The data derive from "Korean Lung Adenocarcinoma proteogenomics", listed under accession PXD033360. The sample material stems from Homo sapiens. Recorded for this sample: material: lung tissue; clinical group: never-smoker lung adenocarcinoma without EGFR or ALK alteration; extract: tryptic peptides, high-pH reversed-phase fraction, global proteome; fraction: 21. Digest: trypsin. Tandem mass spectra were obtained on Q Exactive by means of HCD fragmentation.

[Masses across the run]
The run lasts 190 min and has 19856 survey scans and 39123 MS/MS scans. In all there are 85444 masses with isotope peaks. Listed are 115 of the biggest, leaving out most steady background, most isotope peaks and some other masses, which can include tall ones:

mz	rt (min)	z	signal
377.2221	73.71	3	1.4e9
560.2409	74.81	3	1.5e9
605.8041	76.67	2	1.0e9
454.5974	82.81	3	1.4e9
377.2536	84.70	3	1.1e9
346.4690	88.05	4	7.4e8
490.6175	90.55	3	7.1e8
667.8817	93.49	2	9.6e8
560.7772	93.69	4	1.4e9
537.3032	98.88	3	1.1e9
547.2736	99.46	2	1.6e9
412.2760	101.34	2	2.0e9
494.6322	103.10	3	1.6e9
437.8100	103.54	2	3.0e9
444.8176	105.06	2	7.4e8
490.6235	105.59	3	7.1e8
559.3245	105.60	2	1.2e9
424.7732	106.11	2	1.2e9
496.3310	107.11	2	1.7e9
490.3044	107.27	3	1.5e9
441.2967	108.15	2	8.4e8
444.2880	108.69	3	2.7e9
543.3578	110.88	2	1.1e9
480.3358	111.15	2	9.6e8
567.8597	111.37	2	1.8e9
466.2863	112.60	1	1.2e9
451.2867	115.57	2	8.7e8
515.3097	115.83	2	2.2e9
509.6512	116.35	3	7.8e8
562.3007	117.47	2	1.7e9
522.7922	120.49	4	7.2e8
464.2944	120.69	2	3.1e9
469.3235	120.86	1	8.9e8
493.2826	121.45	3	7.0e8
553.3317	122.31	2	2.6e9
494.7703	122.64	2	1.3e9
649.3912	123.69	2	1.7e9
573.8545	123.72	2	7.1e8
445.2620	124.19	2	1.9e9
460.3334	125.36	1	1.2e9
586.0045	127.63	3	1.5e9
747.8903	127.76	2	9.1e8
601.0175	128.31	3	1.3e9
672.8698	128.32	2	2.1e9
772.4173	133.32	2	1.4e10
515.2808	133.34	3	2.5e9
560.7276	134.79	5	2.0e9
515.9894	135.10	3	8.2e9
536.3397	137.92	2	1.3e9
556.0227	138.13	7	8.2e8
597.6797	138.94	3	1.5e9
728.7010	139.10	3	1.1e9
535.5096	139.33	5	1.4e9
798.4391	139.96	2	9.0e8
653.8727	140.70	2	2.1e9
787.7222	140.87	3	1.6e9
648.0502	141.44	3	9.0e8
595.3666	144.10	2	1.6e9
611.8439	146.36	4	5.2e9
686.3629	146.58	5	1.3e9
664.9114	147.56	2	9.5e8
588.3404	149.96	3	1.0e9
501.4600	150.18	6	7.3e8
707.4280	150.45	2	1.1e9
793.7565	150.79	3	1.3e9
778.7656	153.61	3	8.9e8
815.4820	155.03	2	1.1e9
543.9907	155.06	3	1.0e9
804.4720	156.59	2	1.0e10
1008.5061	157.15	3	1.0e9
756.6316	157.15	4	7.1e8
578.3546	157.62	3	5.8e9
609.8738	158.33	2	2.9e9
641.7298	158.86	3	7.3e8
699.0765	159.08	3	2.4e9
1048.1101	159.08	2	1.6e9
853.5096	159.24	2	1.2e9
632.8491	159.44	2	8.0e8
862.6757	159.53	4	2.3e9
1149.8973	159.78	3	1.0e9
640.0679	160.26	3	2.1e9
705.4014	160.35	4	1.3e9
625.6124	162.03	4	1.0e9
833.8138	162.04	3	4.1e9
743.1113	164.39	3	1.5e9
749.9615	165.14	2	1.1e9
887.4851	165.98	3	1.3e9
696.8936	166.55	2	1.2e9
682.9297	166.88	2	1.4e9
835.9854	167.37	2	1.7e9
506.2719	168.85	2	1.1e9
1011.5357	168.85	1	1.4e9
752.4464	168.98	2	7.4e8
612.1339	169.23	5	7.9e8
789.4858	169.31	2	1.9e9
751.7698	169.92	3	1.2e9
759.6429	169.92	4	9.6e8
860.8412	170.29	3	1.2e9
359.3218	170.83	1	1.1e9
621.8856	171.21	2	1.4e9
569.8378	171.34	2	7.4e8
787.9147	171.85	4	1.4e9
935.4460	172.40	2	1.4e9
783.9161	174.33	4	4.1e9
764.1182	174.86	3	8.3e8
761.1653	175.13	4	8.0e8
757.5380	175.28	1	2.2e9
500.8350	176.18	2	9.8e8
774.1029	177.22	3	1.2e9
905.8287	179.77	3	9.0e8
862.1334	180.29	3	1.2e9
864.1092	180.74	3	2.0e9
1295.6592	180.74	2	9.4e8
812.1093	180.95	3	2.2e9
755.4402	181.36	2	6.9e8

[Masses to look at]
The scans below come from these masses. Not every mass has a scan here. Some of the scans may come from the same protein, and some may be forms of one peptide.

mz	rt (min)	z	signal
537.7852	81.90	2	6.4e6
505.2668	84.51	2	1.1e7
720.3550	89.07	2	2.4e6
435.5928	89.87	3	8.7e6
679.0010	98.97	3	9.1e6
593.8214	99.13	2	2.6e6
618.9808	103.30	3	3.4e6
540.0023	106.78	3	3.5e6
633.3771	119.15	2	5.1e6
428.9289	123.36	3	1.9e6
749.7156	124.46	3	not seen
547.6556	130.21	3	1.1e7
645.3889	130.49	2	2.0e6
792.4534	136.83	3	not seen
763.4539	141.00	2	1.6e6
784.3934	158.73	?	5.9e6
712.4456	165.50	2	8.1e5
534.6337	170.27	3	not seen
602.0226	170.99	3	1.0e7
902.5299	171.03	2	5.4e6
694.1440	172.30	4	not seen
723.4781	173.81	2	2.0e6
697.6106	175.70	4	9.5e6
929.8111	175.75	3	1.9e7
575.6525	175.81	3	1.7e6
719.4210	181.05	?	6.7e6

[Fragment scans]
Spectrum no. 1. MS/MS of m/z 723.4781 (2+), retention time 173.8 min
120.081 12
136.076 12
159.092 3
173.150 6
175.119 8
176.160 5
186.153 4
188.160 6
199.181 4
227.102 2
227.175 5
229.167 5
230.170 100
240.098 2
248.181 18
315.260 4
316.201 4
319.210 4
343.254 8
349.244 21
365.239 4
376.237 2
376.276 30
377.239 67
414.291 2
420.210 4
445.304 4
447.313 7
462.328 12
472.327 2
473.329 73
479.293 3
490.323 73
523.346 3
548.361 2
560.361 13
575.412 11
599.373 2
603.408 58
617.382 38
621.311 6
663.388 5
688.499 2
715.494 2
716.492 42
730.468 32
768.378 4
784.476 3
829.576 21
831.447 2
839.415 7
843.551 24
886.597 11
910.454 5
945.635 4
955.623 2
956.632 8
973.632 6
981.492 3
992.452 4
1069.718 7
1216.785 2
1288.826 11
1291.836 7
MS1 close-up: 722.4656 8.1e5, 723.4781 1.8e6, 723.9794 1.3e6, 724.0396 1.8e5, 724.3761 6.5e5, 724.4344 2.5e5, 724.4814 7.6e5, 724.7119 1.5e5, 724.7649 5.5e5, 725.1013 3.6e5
Fragment annotation: 120.081 [imm(F)] | 199.181 [LI-28 internal] | 227.175 [LI internal] | 230.170 [cleaved tag] | 349.244 [a1] | 376.276 [y1] | 377.239 [b1] | 462.328 [a2] | 473.329 [y2] | 490.323 [b2] | 560.361 [y3] | 575.412 [a3] | 599.373 [y4-18] | 603.408 [b3] | 617.382 [y4] | 688.499 [a4] | 716.492 [b4] | 730.468 [y5] | 829.576 [b5] | 843.551 [y6] | 886.597 [b6] | 945.635 [a7] | 955.623 [b7-18] | 956.632 [y7] | 973.632 [b7] | 1069.718 [y8]
Peptide matches:
#1 (+229.16)-FLILLGSPK(+229.16), 0.99
Protein: Heparanase (HPSE, Q9Y251)
Likely interfering peptide: (+229.16)-EFDFAAAYSYLDTAK(+229.16) [z=3] - 447.313 [y2] | 548.361 [y3] | 621.311 [b3] | 663.388 [y4] | 768.378 [b4] | 839.415 [b5] | 910.454 [b6] | 981.492 [b7]

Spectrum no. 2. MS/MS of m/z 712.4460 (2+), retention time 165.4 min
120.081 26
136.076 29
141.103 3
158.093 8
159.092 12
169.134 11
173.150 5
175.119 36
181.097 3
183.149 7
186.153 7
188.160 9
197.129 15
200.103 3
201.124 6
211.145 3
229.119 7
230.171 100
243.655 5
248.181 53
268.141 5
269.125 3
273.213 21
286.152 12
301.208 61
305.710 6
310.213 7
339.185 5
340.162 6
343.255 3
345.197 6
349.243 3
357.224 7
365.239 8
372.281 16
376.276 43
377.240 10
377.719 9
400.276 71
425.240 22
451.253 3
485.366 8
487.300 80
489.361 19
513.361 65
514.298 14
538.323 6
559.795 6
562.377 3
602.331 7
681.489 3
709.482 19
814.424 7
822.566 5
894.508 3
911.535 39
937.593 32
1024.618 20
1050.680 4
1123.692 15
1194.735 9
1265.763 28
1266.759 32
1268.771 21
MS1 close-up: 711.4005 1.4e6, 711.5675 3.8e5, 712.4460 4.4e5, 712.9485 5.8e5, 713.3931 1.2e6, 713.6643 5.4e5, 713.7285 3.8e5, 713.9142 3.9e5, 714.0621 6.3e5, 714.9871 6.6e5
Fragment annotation: 158.093 [y1-17] | 169.134 [PV-28 internal] | 175.119 [y1] | 183.149 [LP-28 internal] | 197.129 [PV internal] | 200.103 [AQ internal] | 201.124 [LD-28 internal] | 211.145 [LP internal] | 229.119 [LD internal] | 230.171 [cleaved tag] | 273.213 [a1] | 286.152 [y2-17] | 301.208 [b1] | 310.213 [VLP internal] | 372.281 [a2] | 400.276 [b2] | 425.240 [PVLD internal] | 485.366 [a3] | 487.300 [y4] | 513.361 [b3] | 538.323 [PVLDL internal] | 602.331 [y5] | 681.489 [a5] | 709.482 [b5] | 822.566 [b6] | 894.508 [y8-17] | 911.535 [y8] | 937.593 [b7] | 1024.618 [y9] | 1050.680 [b8] | 1123.692 [y10]
Peptide matches:
#1 (+229.16)-AVLPVLDLAQR, 0.99
Protein: NADH dehydrogenase [ubiquinone] flavoprotein 2, mitochondrial (NDUFV2, P19404)

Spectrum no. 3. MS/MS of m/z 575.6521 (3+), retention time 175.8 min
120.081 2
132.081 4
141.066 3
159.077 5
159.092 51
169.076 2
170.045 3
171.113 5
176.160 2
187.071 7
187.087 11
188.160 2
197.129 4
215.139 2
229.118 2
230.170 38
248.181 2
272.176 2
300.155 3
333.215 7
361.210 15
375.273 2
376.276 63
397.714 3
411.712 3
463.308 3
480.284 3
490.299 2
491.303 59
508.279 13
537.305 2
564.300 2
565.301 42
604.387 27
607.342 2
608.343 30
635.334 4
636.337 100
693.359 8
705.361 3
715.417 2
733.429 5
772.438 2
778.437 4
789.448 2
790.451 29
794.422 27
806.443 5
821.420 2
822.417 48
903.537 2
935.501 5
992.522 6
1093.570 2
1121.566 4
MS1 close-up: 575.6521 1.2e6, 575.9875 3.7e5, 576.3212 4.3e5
Fragment annotation: 120.081 [imm(F)] | 159.077 [GE-28 internal] | 159.092 [imm(W)] | 171.113 [LG internal] | 187.071 [GE internal] | 229.118 [LD internal] | 230.170 [cleaved tag] | 300.155 [LGE internal] | 333.215 [a1] | 361.210 [b1] | 376.276 [y1] | 480.284 [a2] | 491.303 [y2] | 508.279 [b2] | 537.305 [a3] | 565.301 [b3] | 604.387 [y3] | 608.343 [a4] | 636.337 [b4] | 715.417 [y4-18] | 733.429 [y4] | 772.438 [y5-18] | 790.451 [y5] | 794.422 [a5] | 822.417 [b5] | 903.537 [y6] | 935.501 [b6] | 992.522 [b7] | 1093.570 [a8] | 1121.566 [b8]
Peptide matches:
#1 (+229.16)-MFGAWLGELDK(+229.16), 0.99
Protein: Ras-associated and pleckstrin homology domains-containing protein 1 (RAPH1, Q70E73)

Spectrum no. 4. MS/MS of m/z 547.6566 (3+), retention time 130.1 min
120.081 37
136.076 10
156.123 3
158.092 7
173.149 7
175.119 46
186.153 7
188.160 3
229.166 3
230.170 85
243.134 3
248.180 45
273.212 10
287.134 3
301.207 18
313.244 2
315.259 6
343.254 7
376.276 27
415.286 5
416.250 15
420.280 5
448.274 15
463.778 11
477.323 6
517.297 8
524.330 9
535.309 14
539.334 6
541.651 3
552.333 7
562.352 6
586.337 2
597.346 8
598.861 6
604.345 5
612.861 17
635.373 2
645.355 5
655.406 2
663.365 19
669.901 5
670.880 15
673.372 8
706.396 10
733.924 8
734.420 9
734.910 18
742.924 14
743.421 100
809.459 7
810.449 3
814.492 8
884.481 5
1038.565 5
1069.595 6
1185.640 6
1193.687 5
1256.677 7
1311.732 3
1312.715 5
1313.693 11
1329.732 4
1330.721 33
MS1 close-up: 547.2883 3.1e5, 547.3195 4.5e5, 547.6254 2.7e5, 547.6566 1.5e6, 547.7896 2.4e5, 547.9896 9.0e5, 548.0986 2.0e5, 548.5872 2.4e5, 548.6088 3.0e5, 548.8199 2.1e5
Fragment annotation: 120.081 [imm(F)] | 158.092 [y1-17] | 175.119 [y1] | 230.170 [cleaved tag] | 273.212 [a1] | 287.134 [y2-17] | 301.207 [b1] | 420.280 [a2] | 448.274 [b2] | 517.297 [b3-18] | 535.309 [b3] | 541.651 [prec-18^3] | 562.352 [FGK(+229.16) internal] | 597.346 [y8^2] | 604.345 [b7-17^2] | 612.861 [b7^2] | 635.373 [a4] | 645.355 [b4-18] | 663.365 [b4] | 670.880 [y9^2] | 733.924 [b9^2] | 734.420 [b9^2 M+1] | 814.492 [y5-17] | 1193.687 [y8]
Peptide matches:
#1 (+229.16)-AFSQFGK(+229.16)LER, 0.99
Protein: Heterogeneous nuclear ribonucleoprotein Q (SYNCRIP, O60506)

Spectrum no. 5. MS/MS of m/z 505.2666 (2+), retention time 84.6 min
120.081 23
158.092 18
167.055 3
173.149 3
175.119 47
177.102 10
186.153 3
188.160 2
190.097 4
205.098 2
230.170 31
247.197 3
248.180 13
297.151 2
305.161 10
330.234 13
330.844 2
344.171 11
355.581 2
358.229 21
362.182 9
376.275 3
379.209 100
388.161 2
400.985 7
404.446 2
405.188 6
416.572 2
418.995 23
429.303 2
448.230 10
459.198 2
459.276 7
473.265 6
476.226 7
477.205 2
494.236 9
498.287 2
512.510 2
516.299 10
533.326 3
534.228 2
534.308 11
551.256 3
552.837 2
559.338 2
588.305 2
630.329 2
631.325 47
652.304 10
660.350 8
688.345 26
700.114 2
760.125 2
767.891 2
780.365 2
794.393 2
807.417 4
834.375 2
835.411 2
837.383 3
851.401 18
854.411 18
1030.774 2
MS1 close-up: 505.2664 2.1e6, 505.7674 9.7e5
Fragment annotation: 120.081 [imm(F)] | 158.092 [y1-17] | 175.119 [y1] | 177.102 [GF-28 internal] | 205.098 [GF internal] | 230.170 [cleaved tag] | 305.161 [y2-17] | 330.234 [a1] | 358.229 [b1] | 362.182 [y3-17] | 379.209 [y3] | 459.276 [b2] | 476.226 [y4-18] | 477.205 [y4-17] | 494.236 [y4] | 498.287 [b3-18] | 516.299 [b3] | 534.228 [y5-17] | 551.256 [y5] | 631.325 [b4] | 652.304 [y6] | 660.350 [a5] | 688.345 [b5] | 807.417 [a6] | 835.411 [b6]
Peptide matches:
#1 (+229.16)-QTGN(+0.98)GFR, 0.99
Protein: Laminin subunit gamma-2 (LAMC2, Q13753)

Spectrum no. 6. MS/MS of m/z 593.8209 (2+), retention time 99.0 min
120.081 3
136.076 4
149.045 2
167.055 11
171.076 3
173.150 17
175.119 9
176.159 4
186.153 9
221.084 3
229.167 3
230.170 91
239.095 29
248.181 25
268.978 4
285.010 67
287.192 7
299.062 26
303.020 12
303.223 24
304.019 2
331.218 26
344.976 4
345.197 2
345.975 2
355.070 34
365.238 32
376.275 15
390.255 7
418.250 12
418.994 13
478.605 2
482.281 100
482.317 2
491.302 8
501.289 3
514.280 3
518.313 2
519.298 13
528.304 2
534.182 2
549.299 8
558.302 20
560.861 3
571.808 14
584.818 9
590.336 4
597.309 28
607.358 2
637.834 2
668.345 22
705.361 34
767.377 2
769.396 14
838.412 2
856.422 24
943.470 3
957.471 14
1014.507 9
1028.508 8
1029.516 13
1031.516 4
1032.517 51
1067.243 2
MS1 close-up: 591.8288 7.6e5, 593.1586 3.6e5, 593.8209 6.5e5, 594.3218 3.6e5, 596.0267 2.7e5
Fragment annotation: no assignments
Peptide matches: not identified

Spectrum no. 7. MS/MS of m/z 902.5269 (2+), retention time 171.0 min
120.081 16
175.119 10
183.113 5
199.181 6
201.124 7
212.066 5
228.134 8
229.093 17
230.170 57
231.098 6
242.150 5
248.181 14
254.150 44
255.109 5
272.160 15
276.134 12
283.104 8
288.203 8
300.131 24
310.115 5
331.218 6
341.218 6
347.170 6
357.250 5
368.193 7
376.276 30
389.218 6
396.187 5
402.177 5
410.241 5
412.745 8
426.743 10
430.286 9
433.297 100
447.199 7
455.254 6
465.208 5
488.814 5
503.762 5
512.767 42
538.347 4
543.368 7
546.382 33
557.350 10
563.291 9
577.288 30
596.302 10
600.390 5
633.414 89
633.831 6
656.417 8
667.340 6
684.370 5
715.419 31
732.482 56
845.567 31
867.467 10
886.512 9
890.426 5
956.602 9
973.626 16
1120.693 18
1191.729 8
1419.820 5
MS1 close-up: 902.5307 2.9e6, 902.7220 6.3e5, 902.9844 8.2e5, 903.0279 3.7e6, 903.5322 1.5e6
Fragment annotation: 120.081 [imm(F)] | 183.113 [SL-18 internal] | 201.124 [SL internal] | 228.134 [IN internal] | 229.093 [NN internal] | 230.170 [cleaved tag] | 242.150 [QL internal] | 254.150 [b3-18] | 272.160 [b3] | 276.134 [FQ internal] | 300.131 [NNA internal] | 341.218 [LIN internal] | 347.170 [AFQ internal] | 376.276 [y1] | 389.218 [FQL internal] | 433.297 [y2] | 447.199 [NNAF internal] | 546.382 [y3] | 596.302 [b6-17] | 633.414 [y4] | 667.340 [b7-17] | 684.370 [b7] | 732.482 [y5] | 845.567 [y6] | 956.602 [y7-17] | 973.626 [y7] | 1120.693 [y8] | 1191.729 [y9] | 1419.820 [y11]
Peptide matches:
#1 ASLINNAFQLVSIGK(+229.16), 0.99
Protein: Endoplasmic reticulum aminopeptidase 1 (ERAP1, Q9NZ08)

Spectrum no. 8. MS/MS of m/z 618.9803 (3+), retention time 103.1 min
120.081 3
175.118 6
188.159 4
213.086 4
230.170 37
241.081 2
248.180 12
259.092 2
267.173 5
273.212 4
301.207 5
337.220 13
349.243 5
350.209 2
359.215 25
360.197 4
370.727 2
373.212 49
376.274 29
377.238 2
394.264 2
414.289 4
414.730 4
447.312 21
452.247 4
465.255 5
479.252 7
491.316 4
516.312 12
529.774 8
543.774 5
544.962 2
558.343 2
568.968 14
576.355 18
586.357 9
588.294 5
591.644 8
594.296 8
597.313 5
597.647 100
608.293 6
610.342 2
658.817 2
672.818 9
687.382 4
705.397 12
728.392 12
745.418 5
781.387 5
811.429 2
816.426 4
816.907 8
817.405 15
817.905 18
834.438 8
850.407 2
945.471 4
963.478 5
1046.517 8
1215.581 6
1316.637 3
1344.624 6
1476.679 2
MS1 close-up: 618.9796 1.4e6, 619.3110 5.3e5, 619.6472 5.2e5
Fragment annotation: 120.081 [imm(F)] | 230.170 [cleaved tag] | 267.173 [b2^2] | 349.243 [a1] | 373.212 [b4^2] | 376.274 [y1] | 377.238 [b1] | 447.312 [y2] | 516.312 [b2-17] | 558.343 [y3-18] | 576.355 [y3] | 597.647 [prec-64^3] | 687.382 [y4-18] | 705.397 [y4] | 728.392 [b4-17] | 745.418 [b4] | 816.426 [y5-18] | 817.405 [y5-17] | 834.438 [y5] | 945.471 [y6-18] | 963.478 [y6] | 1046.517 [y7-64] | 1215.581 [b8-64] | 1344.624 [b9-64]
Peptide matches:
#1 (+229.16)-FRPDM(+15.99)EEEEAK(+229.16), 0.99
Protein: Proteasome subunit beta type-7 (PSMB7, Q99436)

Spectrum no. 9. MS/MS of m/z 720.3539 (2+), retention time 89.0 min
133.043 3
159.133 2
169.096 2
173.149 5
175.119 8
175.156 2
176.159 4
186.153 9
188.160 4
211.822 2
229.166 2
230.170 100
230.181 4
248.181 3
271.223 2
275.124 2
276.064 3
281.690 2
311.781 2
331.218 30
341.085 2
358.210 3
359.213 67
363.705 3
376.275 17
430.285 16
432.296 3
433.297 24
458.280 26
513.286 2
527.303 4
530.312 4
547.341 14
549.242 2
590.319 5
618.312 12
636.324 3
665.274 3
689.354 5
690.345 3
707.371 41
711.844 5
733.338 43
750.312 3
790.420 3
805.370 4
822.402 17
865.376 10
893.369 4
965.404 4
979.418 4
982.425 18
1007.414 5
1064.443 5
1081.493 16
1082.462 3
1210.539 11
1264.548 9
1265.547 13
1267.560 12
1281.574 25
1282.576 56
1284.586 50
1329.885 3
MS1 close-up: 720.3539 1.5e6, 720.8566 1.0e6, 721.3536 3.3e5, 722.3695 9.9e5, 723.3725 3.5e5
Fragment annotation: 133.043 [imm(C(cam))] | 230.170 [cleaved tag] | 276.064 [C(+57.02)D internal] | 331.218 [a1] | 359.213 [b1] | 376.275 [y1] | 430.285 [a2] | 433.297 [y2] | 458.280 [b2] | 530.312 [y3-17] | 547.341 [y3] | 590.319 [a3] | 618.312 [b3] | 690.345 [y4-17] | 707.371 [y4] | 711.844 [prec-17^2] | 733.338 [b4] | 805.370 [y5-17] | 822.402 [y5] | 865.376 [a5] | 893.369 [b5] | 965.404 [y6-17] | 979.418 [a6] | 982.425 [y6] | 1007.414 [b6] | 1064.443 [b7] | 1081.493 [y7]
Peptide matches:
#1 (+229.16)-EVC(+57.02)DC(+57.02)NGK(+229.16), 0.99
Protein: Laminin subunit gamma-2 (LAMC2, Q13753)

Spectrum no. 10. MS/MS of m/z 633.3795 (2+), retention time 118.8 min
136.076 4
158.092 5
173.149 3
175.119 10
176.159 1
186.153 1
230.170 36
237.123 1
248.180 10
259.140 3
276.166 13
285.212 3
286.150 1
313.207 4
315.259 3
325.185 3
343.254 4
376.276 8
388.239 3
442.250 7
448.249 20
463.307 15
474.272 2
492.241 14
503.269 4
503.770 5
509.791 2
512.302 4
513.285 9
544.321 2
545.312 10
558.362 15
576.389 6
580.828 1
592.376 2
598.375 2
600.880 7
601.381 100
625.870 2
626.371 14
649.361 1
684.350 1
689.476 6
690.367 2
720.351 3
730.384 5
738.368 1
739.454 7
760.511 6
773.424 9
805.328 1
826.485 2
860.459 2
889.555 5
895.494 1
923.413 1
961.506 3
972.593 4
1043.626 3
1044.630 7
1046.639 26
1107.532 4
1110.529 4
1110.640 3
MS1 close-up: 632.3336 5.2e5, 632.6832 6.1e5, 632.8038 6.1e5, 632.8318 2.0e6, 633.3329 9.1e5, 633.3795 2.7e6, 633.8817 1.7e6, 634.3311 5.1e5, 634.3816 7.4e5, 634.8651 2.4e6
Fragment annotation: 230.170 [cleaved tag] | 376.276 [y1] | 442.250 [b2-64] | 463.307 [y2] | 513.285 [b3-64] | 576.389 [y3] | 601.381 [prec-64^2] | 626.371 [b4-64] | 689.476 [y4] | 690.367 [b4] | 739.454 [b5-64] | 760.511 [y5] | 826.485 [b6-64] | 889.555 [y6]
Peptide matches:
#1 (+229.16)-M(+15.99)EALISK(+229.16), 0.90
Protein: Laminin subunit gamma-2 (LAMC2, Q13753)
Likely interfering peptide: (+229.16)-LSDLDSETR [z=2] - 175.119 [y1] | 276.166 [y2] | 492.241 [y4] | 545.312 [b3] | 720.351 [y6] | 773.424 [b5] | 860.459 [b6]

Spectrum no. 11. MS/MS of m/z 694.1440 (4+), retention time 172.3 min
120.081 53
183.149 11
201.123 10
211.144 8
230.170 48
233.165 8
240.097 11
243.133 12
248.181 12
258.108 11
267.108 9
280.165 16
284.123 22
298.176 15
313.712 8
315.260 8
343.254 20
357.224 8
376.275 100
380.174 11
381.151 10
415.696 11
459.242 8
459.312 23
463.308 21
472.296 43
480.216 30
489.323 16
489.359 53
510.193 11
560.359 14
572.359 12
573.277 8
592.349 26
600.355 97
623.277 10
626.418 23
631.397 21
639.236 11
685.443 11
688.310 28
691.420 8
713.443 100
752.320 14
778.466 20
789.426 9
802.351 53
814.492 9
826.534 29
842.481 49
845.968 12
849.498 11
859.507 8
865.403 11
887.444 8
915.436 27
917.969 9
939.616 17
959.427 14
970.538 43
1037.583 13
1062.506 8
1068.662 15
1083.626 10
Fragment annotation: 201.123 [IS internal] | 230.170 [cleaved tag] | 240.097 [EQ-18 internal] | 243.133 [LE internal] | 258.108 [EQ internal] | 267.108 [HE internal] | 313.712 [y3^2] | 315.260 [a1] | 343.254 [b1] | 357.224 [y4^2] | 376.275 [y1] | 381.151 [ENH internal] | 472.296 [b2] | 489.359 [y2] | 510.193 [EENH internal] | 572.359 [a3] | 600.355 [b3] | 626.418 [y3] | 685.443 [a4] | 713.443 [b4] | 789.426 [y11^2] | 814.492 [a5] | 826.534 [y5] | 842.481 [b5] | 845.968 [y12^2] | 917.969 [b13^2] | 939.616 [y6] | 970.538 [b6] | 1068.662 [y7] | 1083.626 [b7]
Peptide matches:
#1 (+229.16)-IEQLEQLLEENHEIISHIK(+229.16), 0.99
Protein: Alpha-mannosidase 2x (MAN2A2, P49641)

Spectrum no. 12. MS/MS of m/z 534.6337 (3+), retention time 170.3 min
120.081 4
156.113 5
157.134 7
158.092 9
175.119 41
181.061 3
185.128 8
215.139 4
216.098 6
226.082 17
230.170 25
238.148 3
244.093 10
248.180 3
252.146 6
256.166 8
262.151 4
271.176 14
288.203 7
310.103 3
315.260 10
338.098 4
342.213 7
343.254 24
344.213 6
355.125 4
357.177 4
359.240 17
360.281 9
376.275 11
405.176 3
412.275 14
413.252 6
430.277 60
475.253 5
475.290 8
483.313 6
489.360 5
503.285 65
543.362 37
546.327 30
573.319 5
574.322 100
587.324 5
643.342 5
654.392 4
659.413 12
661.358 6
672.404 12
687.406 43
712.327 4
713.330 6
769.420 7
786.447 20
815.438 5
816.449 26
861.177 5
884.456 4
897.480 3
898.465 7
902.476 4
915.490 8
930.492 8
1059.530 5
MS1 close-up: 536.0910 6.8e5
Fragment annotation: 157.134 [AL-28 internal] | 158.092 [y1-17] | 175.119 [y1] | 185.128 [AL internal] | 216.098 [EN-28 internal] | 226.082 [EN-18 internal] | 230.170 [cleaved tag] | 244.093 [EN internal] | 256.166 [LAA internal] | 271.176 [y2-17] | 288.203 [y2] | 315.260 [a1] | 342.213 [y3-17] | 343.254 [b1] | 357.177 [LEN internal] | 359.240 [y3] | 413.252 [y4-17] | 430.277 [y4] | 475.290 [a2] | 503.285 [b2] | 543.362 [y5] | 546.327 [a3] | 574.322 [b3] | 654.392 [y6-18] | 659.413 [a4] | 672.404 [y6] | 687.406 [b4] | 769.420 [y7-17] | 786.447 [y7] | 816.449 [b5] | 897.480 [y8-18] | 898.465 [y8-17] | 915.490 [y8] | 930.492 [b6] | 1059.530 [b7]
Peptide matches:
#1 (+229.16)-IC(+57.02)ALENELAALR, 0.99
Protein: Mitochondrial fission regulator 1 (MTFR1, Q15390)

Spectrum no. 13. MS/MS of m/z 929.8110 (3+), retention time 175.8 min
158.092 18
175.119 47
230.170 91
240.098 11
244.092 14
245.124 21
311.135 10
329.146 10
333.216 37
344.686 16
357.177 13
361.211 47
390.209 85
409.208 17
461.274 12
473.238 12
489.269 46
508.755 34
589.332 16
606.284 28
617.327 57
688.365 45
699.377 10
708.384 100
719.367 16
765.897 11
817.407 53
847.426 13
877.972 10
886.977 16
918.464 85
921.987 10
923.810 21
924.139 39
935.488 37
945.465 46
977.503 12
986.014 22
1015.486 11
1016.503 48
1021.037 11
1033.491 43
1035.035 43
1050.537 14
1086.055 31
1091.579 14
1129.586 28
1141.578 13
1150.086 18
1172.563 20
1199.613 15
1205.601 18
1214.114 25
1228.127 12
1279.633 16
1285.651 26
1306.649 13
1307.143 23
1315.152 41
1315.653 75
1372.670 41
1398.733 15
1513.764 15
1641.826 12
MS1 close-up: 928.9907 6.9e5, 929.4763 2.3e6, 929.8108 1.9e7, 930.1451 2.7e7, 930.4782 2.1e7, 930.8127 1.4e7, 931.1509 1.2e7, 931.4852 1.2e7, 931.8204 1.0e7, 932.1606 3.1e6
Fragment annotation: 158.092 [y1-17] | 175.119 [y1] | 230.170 [cleaved tag] | 244.092 [QD internal] | 245.124 [y2-17] | 311.135 [QAE-18 internal] | 329.146 [QAE internal] | 333.216 [a1] | 357.177 [LQD internal] | 361.211 [b1] | 390.209 [y4] | 461.274 [a2] | 489.269 [b2] | 589.332 [a3] | 606.284 [y6] | 617.327 [b3] | 688.365 [b4] | 699.377 [y13-18^2] | 708.384 [y13^2] | 719.367 [y7] | 765.897 [y14^2] | 817.407 [b5] | 847.426 [y8] | 877.972 [b13^2] | 918.464 [y9] | 921.987 [y17^2] | 923.810 [prec-18^3] | 924.139 [prec-17^3] | 935.488 [b14^2] | 945.465 [b6] | 977.503 [y18-17^2] | 986.014 [y18^2] | 1015.486 [y10-18] | 1016.503 [b7] | 1033.491 [y10] | 1035.035 [b16^2] | 1050.537 [y19^2] | 1086.055 [y20^2] | 1091.579 [b17^2] | 1129.586 [b8] | 1141.578 [y21-17^2] | 1150.086 [y21^2] | 1172.563 [y11-17] | 1199.613 [b19^2] | 1205.601 [y22-17^2] | 1214.114 [y22^2] | 1228.127 [b20^2] | 1285.651 [y12-17] | 1372.670 [b10] | 1398.733 [y13-17] | 1513.764 [y14-17] | 1641.826 [y15-17]
Peptide matches:
#1 (+229.16)-MQQAEQALQDILRDAQISEGASR, 0.99
Protein: Laminin subunit gamma-2 (LAMC2, Q13753)

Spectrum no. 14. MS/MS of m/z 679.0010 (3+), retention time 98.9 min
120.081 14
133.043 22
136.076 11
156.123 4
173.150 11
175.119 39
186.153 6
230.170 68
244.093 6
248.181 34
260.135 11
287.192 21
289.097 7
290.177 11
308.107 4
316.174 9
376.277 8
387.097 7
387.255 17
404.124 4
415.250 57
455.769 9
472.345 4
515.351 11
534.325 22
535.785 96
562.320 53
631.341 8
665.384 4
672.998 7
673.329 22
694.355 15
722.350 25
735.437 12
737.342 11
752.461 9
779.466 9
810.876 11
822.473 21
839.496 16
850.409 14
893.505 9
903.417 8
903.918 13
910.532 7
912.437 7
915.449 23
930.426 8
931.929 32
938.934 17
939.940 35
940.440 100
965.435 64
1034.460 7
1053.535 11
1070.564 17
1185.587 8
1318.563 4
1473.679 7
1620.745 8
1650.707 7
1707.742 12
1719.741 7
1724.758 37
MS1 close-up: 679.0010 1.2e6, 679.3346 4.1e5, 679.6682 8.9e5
Fragment annotation: 120.081 [imm(F)] | 133.043 [imm(C(cam))] | 136.076 [imm(Y)] | 175.119 [y1] | 230.170 [cleaved tag] | 244.093 [QD internal] | 287.192 [b1] | 289.097 [C(+57.02)Q internal] | 308.107 [FC(+57.02) internal] | 387.255 [a2] | 404.124 [C(+57.02)QD internal] | 415.250 [b2] | 455.769 [y6^2] | 515.351 [y2-17] | 534.325 [a3] | 535.785 [y7^2] | 562.320 [b3] | 665.384 [SGYK(+229.16) internal] | 672.998 [prec-18^3] | 673.329 [prec-17^3] | 694.355 [a4] | 722.350 [b4] | 735.437 [y4-17] | 737.342 [y10^2] | 752.461 [y4] | 810.876 [y11^2] | 822.473 [y5-17] | 839.496 [y5] | 850.409 [b5] | 893.505 [y6-17] | 910.532 [y6] | 965.435 [b6] | 1053.535 [y7-17] | 1070.564 [y7] | 1185.587 [y8] | 1473.679 [y10] | 1620.745 [y11]
Peptide matches:
#1 (+229.16)-GQFC(+57.02)QDC(+57.02)ASGYK(+229.16)R, 0.99
Protein: Laminin subunit gamma-2 (LAMC2, Q13753)

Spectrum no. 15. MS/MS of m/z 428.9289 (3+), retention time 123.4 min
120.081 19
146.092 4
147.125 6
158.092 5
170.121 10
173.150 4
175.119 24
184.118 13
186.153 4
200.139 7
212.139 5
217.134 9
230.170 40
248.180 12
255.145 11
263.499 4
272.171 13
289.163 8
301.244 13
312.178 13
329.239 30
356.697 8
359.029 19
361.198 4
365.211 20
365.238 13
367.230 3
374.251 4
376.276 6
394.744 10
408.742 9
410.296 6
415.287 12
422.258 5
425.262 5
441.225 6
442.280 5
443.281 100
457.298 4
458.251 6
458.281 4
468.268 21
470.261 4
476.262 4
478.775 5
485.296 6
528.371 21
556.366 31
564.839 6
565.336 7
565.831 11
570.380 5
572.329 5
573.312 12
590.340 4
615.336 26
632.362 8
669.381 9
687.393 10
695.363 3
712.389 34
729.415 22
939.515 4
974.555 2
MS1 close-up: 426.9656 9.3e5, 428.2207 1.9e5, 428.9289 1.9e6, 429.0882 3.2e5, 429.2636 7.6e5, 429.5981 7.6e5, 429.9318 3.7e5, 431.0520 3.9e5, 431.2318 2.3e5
Fragment annotation: 120.081 [imm(F)] | 158.092 [y1-17] | 175.119 [y1] | 230.170 [cleaved tag] | 255.145 [y2-17] | 272.171 [y2] | 301.244 [a1] | 329.239 [b1] | 356.697 [y6-17^2] | 361.198 [FGR internal] | 365.211 [y6^2] | 415.287 [a2] | 443.281 [b2] | 458.251 [PFGR internal] | 468.268 [y4-17] | 470.261 [y8-17^2] | 478.775 [y8^2] | 485.296 [y4] | 528.371 [a3] | 556.366 [b3] | 615.336 [y5-17] | 632.362 [y5] | 712.389 [y6-17] | 729.415 [y6] | 939.515 [y8-17]
Peptide matches:
#1 (+229.16)-VNLPFGRPR, 0.99
Protein: Ectonucleotide pyrophosphatase/phosphodiesterase family member 3 (ENPP3, O14638)

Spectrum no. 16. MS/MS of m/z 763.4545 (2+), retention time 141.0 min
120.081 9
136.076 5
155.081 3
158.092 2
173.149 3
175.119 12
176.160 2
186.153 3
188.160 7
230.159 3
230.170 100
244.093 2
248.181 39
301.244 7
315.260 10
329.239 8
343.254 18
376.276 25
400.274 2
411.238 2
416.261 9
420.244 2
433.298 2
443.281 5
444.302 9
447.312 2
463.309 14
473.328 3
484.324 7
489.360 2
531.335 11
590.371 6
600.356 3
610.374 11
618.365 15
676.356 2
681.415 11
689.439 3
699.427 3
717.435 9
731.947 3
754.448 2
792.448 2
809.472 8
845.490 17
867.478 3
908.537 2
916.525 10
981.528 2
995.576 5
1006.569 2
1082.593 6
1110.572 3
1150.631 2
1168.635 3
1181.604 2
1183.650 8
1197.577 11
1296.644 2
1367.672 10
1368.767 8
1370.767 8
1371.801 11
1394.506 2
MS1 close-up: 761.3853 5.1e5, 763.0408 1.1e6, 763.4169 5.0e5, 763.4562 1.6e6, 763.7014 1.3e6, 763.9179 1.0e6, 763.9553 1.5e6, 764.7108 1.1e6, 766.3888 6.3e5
Fragment annotation: 120.081 [imm(F)] | 230.170 [cleaved tag] | 315.260 [a1] | 343.254 [b1] | 376.276 [y1] | 444.302 [b2] | 463.309 [y2] | 531.335 [b3] | 590.371 [a4] | 600.356 [b4-18] | 610.374 [y3] | 618.365 [b4] | 681.415 [y4] | 689.439 [a5] | 699.427 [b5-18] | 717.435 [b5] | 754.448 [prec-18^2] | 792.448 [y5-17] | 809.472 [y5] | 845.490 [b6] | 908.537 [y6] | 916.525 [b7] | 995.576 [y7] | 1082.593 [y8] | 1150.631 [b9] | 1183.650 [y9]
Peptide matches:
#1 (+229.16)-LTSSVQAFSK(+229.16), 0.99
Protein: Alpha-catulin (CTNNAL1, Q9UBT7)

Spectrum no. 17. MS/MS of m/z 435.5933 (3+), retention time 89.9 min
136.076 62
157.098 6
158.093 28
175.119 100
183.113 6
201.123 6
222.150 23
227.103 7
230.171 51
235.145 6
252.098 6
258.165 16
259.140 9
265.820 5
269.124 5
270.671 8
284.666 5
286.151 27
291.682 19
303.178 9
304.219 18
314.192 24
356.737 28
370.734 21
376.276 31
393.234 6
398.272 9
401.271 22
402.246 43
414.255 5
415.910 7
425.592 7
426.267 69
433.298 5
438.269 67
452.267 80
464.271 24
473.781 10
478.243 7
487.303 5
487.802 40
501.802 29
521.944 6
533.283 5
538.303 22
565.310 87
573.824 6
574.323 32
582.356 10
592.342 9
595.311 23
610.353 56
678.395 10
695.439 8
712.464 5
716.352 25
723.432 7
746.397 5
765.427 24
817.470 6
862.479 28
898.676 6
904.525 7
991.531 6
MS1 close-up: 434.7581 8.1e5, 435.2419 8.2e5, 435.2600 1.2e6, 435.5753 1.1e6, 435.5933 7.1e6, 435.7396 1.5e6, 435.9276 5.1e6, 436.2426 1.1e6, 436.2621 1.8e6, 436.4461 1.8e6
Fragment annotation: 136.076 [imm(Y)] | 158.093 [y1-17] | 175.119 [y1] | 183.113 [SL-18 internal] | 201.123 [SL internal] | 222.150 [b2^2] | 230.171 [cleaved tag] | 286.151 [y2-17] | 303.178 [y2] | 314.192 [b4^2] | 370.734 [b5^2] | 402.246 [y3] | 426.267 [b2-17] | 452.267 [b6^2] | 501.802 [b7^2] | 565.310 [y4] | 610.353 [b4-17] | 678.395 [y5] | 723.432 [b5-17] | 765.427 [y6] | 862.479 [y7]
Peptide matches:
#1 (+229.16)-GRPSLYVQR, 0.99
Protein: Mitotic interactor and substrate of PLK1 (MISP, Q8IVT2)

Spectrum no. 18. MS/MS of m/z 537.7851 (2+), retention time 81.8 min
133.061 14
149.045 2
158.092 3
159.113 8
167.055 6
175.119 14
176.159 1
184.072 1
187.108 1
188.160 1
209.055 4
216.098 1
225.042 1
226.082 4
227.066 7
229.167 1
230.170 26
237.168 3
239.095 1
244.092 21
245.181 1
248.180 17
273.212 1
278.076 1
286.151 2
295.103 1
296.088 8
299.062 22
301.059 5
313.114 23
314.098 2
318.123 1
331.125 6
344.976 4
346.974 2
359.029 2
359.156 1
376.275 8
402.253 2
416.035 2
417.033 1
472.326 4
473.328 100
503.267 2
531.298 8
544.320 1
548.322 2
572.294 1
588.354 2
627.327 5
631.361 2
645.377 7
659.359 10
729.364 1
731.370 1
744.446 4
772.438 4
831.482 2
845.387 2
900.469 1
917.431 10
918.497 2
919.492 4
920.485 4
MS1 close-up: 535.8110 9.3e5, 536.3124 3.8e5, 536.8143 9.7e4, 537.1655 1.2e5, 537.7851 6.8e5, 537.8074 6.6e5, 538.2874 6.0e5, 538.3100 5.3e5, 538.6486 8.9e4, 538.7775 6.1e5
Fragment annotation: 158.092 [y1-17] | 175.119 [y1] | 216.098 [a2] | 226.082 [b2-18] | 227.066 [b2-17] | 244.092 [b2] | 313.114 [b3-18] | 314.098 [b3-17] | 331.125 [b3] | 631.361 [y5] | 744.446 [y6] | 831.482 [y7]
Peptide matches:
#1 (+42.01)-NSSLTAQRR, 0.75
#2 anything else, 0.25
Protein: Zinc finger protein 394 (ZNF394, Q53GI3), if the peptide is right

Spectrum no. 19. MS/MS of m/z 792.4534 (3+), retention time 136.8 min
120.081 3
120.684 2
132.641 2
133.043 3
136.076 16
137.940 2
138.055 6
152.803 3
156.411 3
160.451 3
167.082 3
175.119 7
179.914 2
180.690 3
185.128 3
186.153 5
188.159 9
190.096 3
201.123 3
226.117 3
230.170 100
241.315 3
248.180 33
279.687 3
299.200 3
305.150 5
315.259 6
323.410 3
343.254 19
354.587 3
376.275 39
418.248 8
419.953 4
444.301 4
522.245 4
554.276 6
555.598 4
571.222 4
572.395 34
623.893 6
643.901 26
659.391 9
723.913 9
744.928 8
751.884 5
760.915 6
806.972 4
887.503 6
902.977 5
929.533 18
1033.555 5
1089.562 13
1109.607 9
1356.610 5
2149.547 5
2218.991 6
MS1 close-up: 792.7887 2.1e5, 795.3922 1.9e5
Fragment annotation: 230.170 [cleaved tag] | 315.259 [a1] | 343.254 [b1] | 376.275 [y1] | 444.301 [b2] | 572.395 [y3] | 643.901 [y7^2] | 659.391 [b4] | 723.913 [b9^2] | 744.928 [y9^2] | 887.503 [b6] | 929.533 [y6] | 1089.562 [b8]
Peptide matches:
#1 (+229.16)-LTQSLDSDK(+229.16)PMEPVK(+229.16), 0.99
Protein: Ras-associated and pleckstrin homology domains-containing protein 1 (RAPH1, Q70E73)

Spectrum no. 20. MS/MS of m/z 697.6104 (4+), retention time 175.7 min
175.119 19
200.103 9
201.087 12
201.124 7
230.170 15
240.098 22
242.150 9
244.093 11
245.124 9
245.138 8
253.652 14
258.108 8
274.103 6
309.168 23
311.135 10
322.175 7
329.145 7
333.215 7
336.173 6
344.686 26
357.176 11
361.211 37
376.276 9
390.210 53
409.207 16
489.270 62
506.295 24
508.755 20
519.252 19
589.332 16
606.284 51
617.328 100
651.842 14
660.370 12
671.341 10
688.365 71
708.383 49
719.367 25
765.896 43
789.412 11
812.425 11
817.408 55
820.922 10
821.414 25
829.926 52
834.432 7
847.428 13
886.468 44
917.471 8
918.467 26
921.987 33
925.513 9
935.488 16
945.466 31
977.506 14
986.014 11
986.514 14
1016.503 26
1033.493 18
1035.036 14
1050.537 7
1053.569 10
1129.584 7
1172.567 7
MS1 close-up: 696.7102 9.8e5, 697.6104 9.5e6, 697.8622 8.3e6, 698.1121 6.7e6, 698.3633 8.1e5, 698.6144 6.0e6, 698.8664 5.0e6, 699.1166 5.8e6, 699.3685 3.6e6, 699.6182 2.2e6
Same neutral mass as scan 13, in a different charge state and at about the same time. Recurring here: that scan's y8, y9, y10, y13^2, y14^2, y17^2, y18^2 and y19^2.
Fragment annotation: 175.119 [y1] | 200.103 [QA internal] | 201.087 [AE internal] | 201.124 [IS internal] | 230.170 [cleaved tag] | 240.098 [EQ-18 internal] | 242.150 [LQ internal] | 244.093 [QD internal] | 245.124 [y2-17] | 258.108 [EQ internal] | 274.103 [SEG internal] | 311.135 [QAE-18 internal] | 329.145 [QAE internal] | 333.215 [a1] | 357.176 [LQD internal] | 361.211 [b1] | 390.210 [y4] | 489.270 [b2] | 519.252 [y5] | 589.332 [a3] | 606.284 [y6] | 617.328 [b3] | 651.842 [y12^2] | 660.370 [a4] | 671.341 [b4-17] | 688.365 [b4] | 708.383 [y13^2] | 719.367 [y7] | 765.896 [y14^2] | 789.412 [a5] | 817.408 [b5] | 820.922 [y15-18^2] | 821.414 [y15-17^2] | 829.926 [y15^2] | 847.428 [y8] | 886.468 [y16^2] | 917.471 [a6] | 918.467 [y9] | 921.987 [y17^2] | 935.488 [b14^2] | 945.466 [b6] | 977.506 [y18-17^2] | 986.014 [y18^2] | 986.514 [y18^2 M+1] | 1016.503 [b7] | 1033.493 [y10] | 1035.036 [b16^2] | 1050.537 [y19^2] | 1129.584 [b8] | 1172.567 [y11-17]
Peptide matches:
#1 (+229.16)-MQQAEQALQDILRDAQISEGASR, 0.99
Protein: Laminin subunit gamma-2 (LAMC2, Q13753)

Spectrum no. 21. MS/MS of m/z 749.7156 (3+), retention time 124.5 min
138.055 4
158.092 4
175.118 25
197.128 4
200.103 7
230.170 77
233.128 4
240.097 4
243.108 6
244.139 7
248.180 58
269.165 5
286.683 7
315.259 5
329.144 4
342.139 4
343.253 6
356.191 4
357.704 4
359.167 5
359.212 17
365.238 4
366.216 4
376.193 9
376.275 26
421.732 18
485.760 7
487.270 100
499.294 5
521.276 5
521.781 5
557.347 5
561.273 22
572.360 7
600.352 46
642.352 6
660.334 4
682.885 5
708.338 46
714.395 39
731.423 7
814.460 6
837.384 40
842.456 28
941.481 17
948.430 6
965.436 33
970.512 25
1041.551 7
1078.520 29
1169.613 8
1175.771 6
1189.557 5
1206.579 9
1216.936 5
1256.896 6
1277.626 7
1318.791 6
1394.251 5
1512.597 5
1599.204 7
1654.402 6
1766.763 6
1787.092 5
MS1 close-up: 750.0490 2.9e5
Fragment annotation: 158.092 [y1-17] | 175.118 [y1] | 200.103 [QA internal] | 230.170 [cleaved tag] | 243.108 [NQ internal] | 356.191 [QIN internal] | 359.167 [y3-17] | 359.212 [b1] | 376.193 [y3] | 487.270 [b2] | 561.273 [y5] | 572.360 [a3] | 600.352 [b3] | 708.338 [y6] | 714.395 [b4] | 814.460 [a5] | 837.384 [y7] | 842.456 [b5] | 965.436 [y8] | 970.512 [b6] | 1041.551 [b7] | 1078.520 [y9] | 1169.613 [b8] | 1189.557 [y10-17] | 1206.579 [y10] | 1277.626 [y11]
Peptide matches:
#1 (+229.16)-EQINQQAQLQEFGQSNR, 0.99
Protein: Ubiquitin carboxyl-terminal hydrolase 34 (USP34, Q70CQ2)

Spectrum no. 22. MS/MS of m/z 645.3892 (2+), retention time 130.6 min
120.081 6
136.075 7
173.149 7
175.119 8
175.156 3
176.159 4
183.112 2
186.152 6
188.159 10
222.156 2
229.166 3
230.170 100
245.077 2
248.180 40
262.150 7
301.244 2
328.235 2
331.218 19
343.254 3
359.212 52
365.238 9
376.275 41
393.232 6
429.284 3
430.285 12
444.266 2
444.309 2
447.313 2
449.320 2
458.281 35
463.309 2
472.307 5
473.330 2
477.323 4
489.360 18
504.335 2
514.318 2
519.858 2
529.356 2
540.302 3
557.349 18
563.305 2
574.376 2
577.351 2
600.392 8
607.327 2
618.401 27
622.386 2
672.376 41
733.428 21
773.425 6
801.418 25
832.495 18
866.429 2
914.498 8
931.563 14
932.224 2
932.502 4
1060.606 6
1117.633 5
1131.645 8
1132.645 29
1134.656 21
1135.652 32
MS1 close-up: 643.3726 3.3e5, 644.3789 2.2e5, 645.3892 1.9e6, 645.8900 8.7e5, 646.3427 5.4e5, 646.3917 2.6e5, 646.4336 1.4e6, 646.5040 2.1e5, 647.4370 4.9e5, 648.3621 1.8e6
Fragment annotation: 230.170 [cleaved tag] | 245.077 [DE internal] | 331.218 [a1] | 359.212 [b1] | 376.275 [y1] | 430.285 [a2] | 458.281 [b2] | 489.360 [y2] | 529.356 [a3] | 557.349 [b3] | 600.392 [y3-18] | 618.401 [y3] | 672.376 [b4] | 733.428 [y4] | 773.425 [a5] | 801.418 [b5] | 832.495 [y5] | 914.498 [b6] | 931.563 [y6]
Peptide matches:
#1 (+229.16)-EVVDELK(+229.16), 0.99
Protein: EPM2A-interacting protein 1 (EPM2AIP1, Q7L775)

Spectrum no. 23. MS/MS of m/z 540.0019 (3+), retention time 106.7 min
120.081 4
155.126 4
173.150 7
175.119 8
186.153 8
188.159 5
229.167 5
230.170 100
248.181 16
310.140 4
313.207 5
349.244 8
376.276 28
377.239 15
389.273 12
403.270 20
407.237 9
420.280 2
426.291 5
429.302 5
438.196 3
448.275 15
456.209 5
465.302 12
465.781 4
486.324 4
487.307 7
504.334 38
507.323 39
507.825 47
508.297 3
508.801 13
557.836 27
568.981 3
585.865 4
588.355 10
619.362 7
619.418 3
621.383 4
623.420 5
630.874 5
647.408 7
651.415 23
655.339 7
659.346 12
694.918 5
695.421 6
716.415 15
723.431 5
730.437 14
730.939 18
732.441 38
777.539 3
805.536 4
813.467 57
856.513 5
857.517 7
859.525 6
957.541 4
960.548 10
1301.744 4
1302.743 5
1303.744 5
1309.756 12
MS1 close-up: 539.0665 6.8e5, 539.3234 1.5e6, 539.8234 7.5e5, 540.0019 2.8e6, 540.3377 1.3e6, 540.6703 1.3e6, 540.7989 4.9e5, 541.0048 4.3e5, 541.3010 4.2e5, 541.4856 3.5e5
Fragment annotation: 120.081 [imm(F)] | 230.170 [cleaved tag] | 310.140 [PPD internal] | 349.244 [a1] | 376.276 [y1] | 377.239 [b1] | 403.270 [b3^2] | 407.237 [y5^2] | 420.280 [a2] | 438.196 [PPDQ internal] | 448.275 [b2] | 486.324 [y2-18] | 487.307 [y2-17] | 504.334 [y2] | 557.836 [b6^2] | 585.865 [y6^2] | 619.362 [y3] | 621.383 [y7^2] | 716.415 [y4] | 777.539 [a3] | 805.536 [b3] | 813.467 [y5]
Peptide matches:
#1 (+229.16)-FAK(+229.16)PPDQK(+229.16), 0.99
Protein: Heterogeneous nuclear ribonucleoprotein Q (SYNCRIP, O60506)

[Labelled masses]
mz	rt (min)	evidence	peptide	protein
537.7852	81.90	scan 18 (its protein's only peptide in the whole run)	(+42.01)-NSSLTAQRR (uncertain)	ZNF394, if the peptide is right (rests on one peptide)
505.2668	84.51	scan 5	(+229.16)-QTGN(+0.98)GFR	LAMC2
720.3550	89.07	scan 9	(+229.16)-EVC(+57.02)DC(+57.02)NGK(+229.16)	LAMC2
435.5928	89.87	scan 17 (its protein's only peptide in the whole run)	(+229.16)-GRPSLYVQR	MISP (rests on one peptide)
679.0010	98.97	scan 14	(+229.16)-GQFC(+57.02)QDC(+57.02)ASGYK(+229.16)R	LAMC2
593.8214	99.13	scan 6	not assigned	-
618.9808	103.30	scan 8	(+229.16)-FRPDM(+15.99)EEEEAK(+229.16)	PSMB7
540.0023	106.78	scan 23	(+229.16)-FAK(+229.16)PPDQK(+229.16)	SYNCRIP
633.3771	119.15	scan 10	(+229.16)-M(+15.99)EALISK(+229.16)	LAMC2
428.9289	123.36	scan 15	(+229.16)-VNLPFGRPR	ENPP3
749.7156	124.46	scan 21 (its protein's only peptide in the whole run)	(+229.16)-EQINQQAQLQEFGQSNR	USP34 (rests on one peptide)
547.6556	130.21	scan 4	(+229.16)-AFSQFGK(+229.16)LER	SYNCRIP
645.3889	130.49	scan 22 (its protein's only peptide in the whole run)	(+229.16)-EVVDELK(+229.16)	EPM2AIP1 (rests on one peptide)
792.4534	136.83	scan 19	(+229.16)-LTQSLDSDK(+229.16)PMEPVK(+229.16)	RAPH1
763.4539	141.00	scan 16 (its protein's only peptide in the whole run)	(+229.16)-LTSSVQAFSK(+229.16)	CTNNAL1 (rests on one peptide)
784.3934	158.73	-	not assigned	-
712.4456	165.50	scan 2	(+229.16)-AVLPVLDLAQR	NDUFV2
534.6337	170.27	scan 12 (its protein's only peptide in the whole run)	(+229.16)-IC(+57.02)ALENELAALR	MTFR1 (rests on one peptide)
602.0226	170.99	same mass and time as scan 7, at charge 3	ASLINNAFQLVSIGK(+229.16)	ERAP1
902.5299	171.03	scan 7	ASLINNAFQLVSIGK(+229.16)	ERAP1
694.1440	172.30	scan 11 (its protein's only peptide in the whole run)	(+229.16)-IEQLEQLLEENHEIISHIK(+229.16)	MAN2A2 (rests on one peptide)
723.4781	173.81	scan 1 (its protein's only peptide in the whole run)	(+229.16)-FLILLGSPK(+229.16)	HPSE (rests on one peptide)
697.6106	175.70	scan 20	(+229.16)-MQQAEQALQDILRDAQISEGASR	LAMC2
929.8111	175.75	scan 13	(+229.16)-MQQAEQALQDILRDAQISEGASR	LAMC2
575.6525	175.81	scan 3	(+229.16)-MFGAWLGELDK(+229.16)	RAPH1
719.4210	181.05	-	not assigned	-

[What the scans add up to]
- Scans 3 and 19: 2 peptides of Ras-associated and pleckstrin homology domains-containing protein 1 (RAPH1, Q70E73). These scans cover residues 27-52 of its 1250 residues.
- Scans 4 and 23: 2 peptides of Heterogeneous nuclear ribonucleoprotein Q (SYNCRIP, O60506). These scans cover residues 357-366 and 405-412 of its 623 residues.
- Scans 5, 9, 10, 13, 14 and 20: 5 peptides of Laminin subunit gamma-2 (LAMC2, Q13753). These scans cover residues 26-33, 46-52, 390-402, 630-636 and 653-675 of its 1193 residues.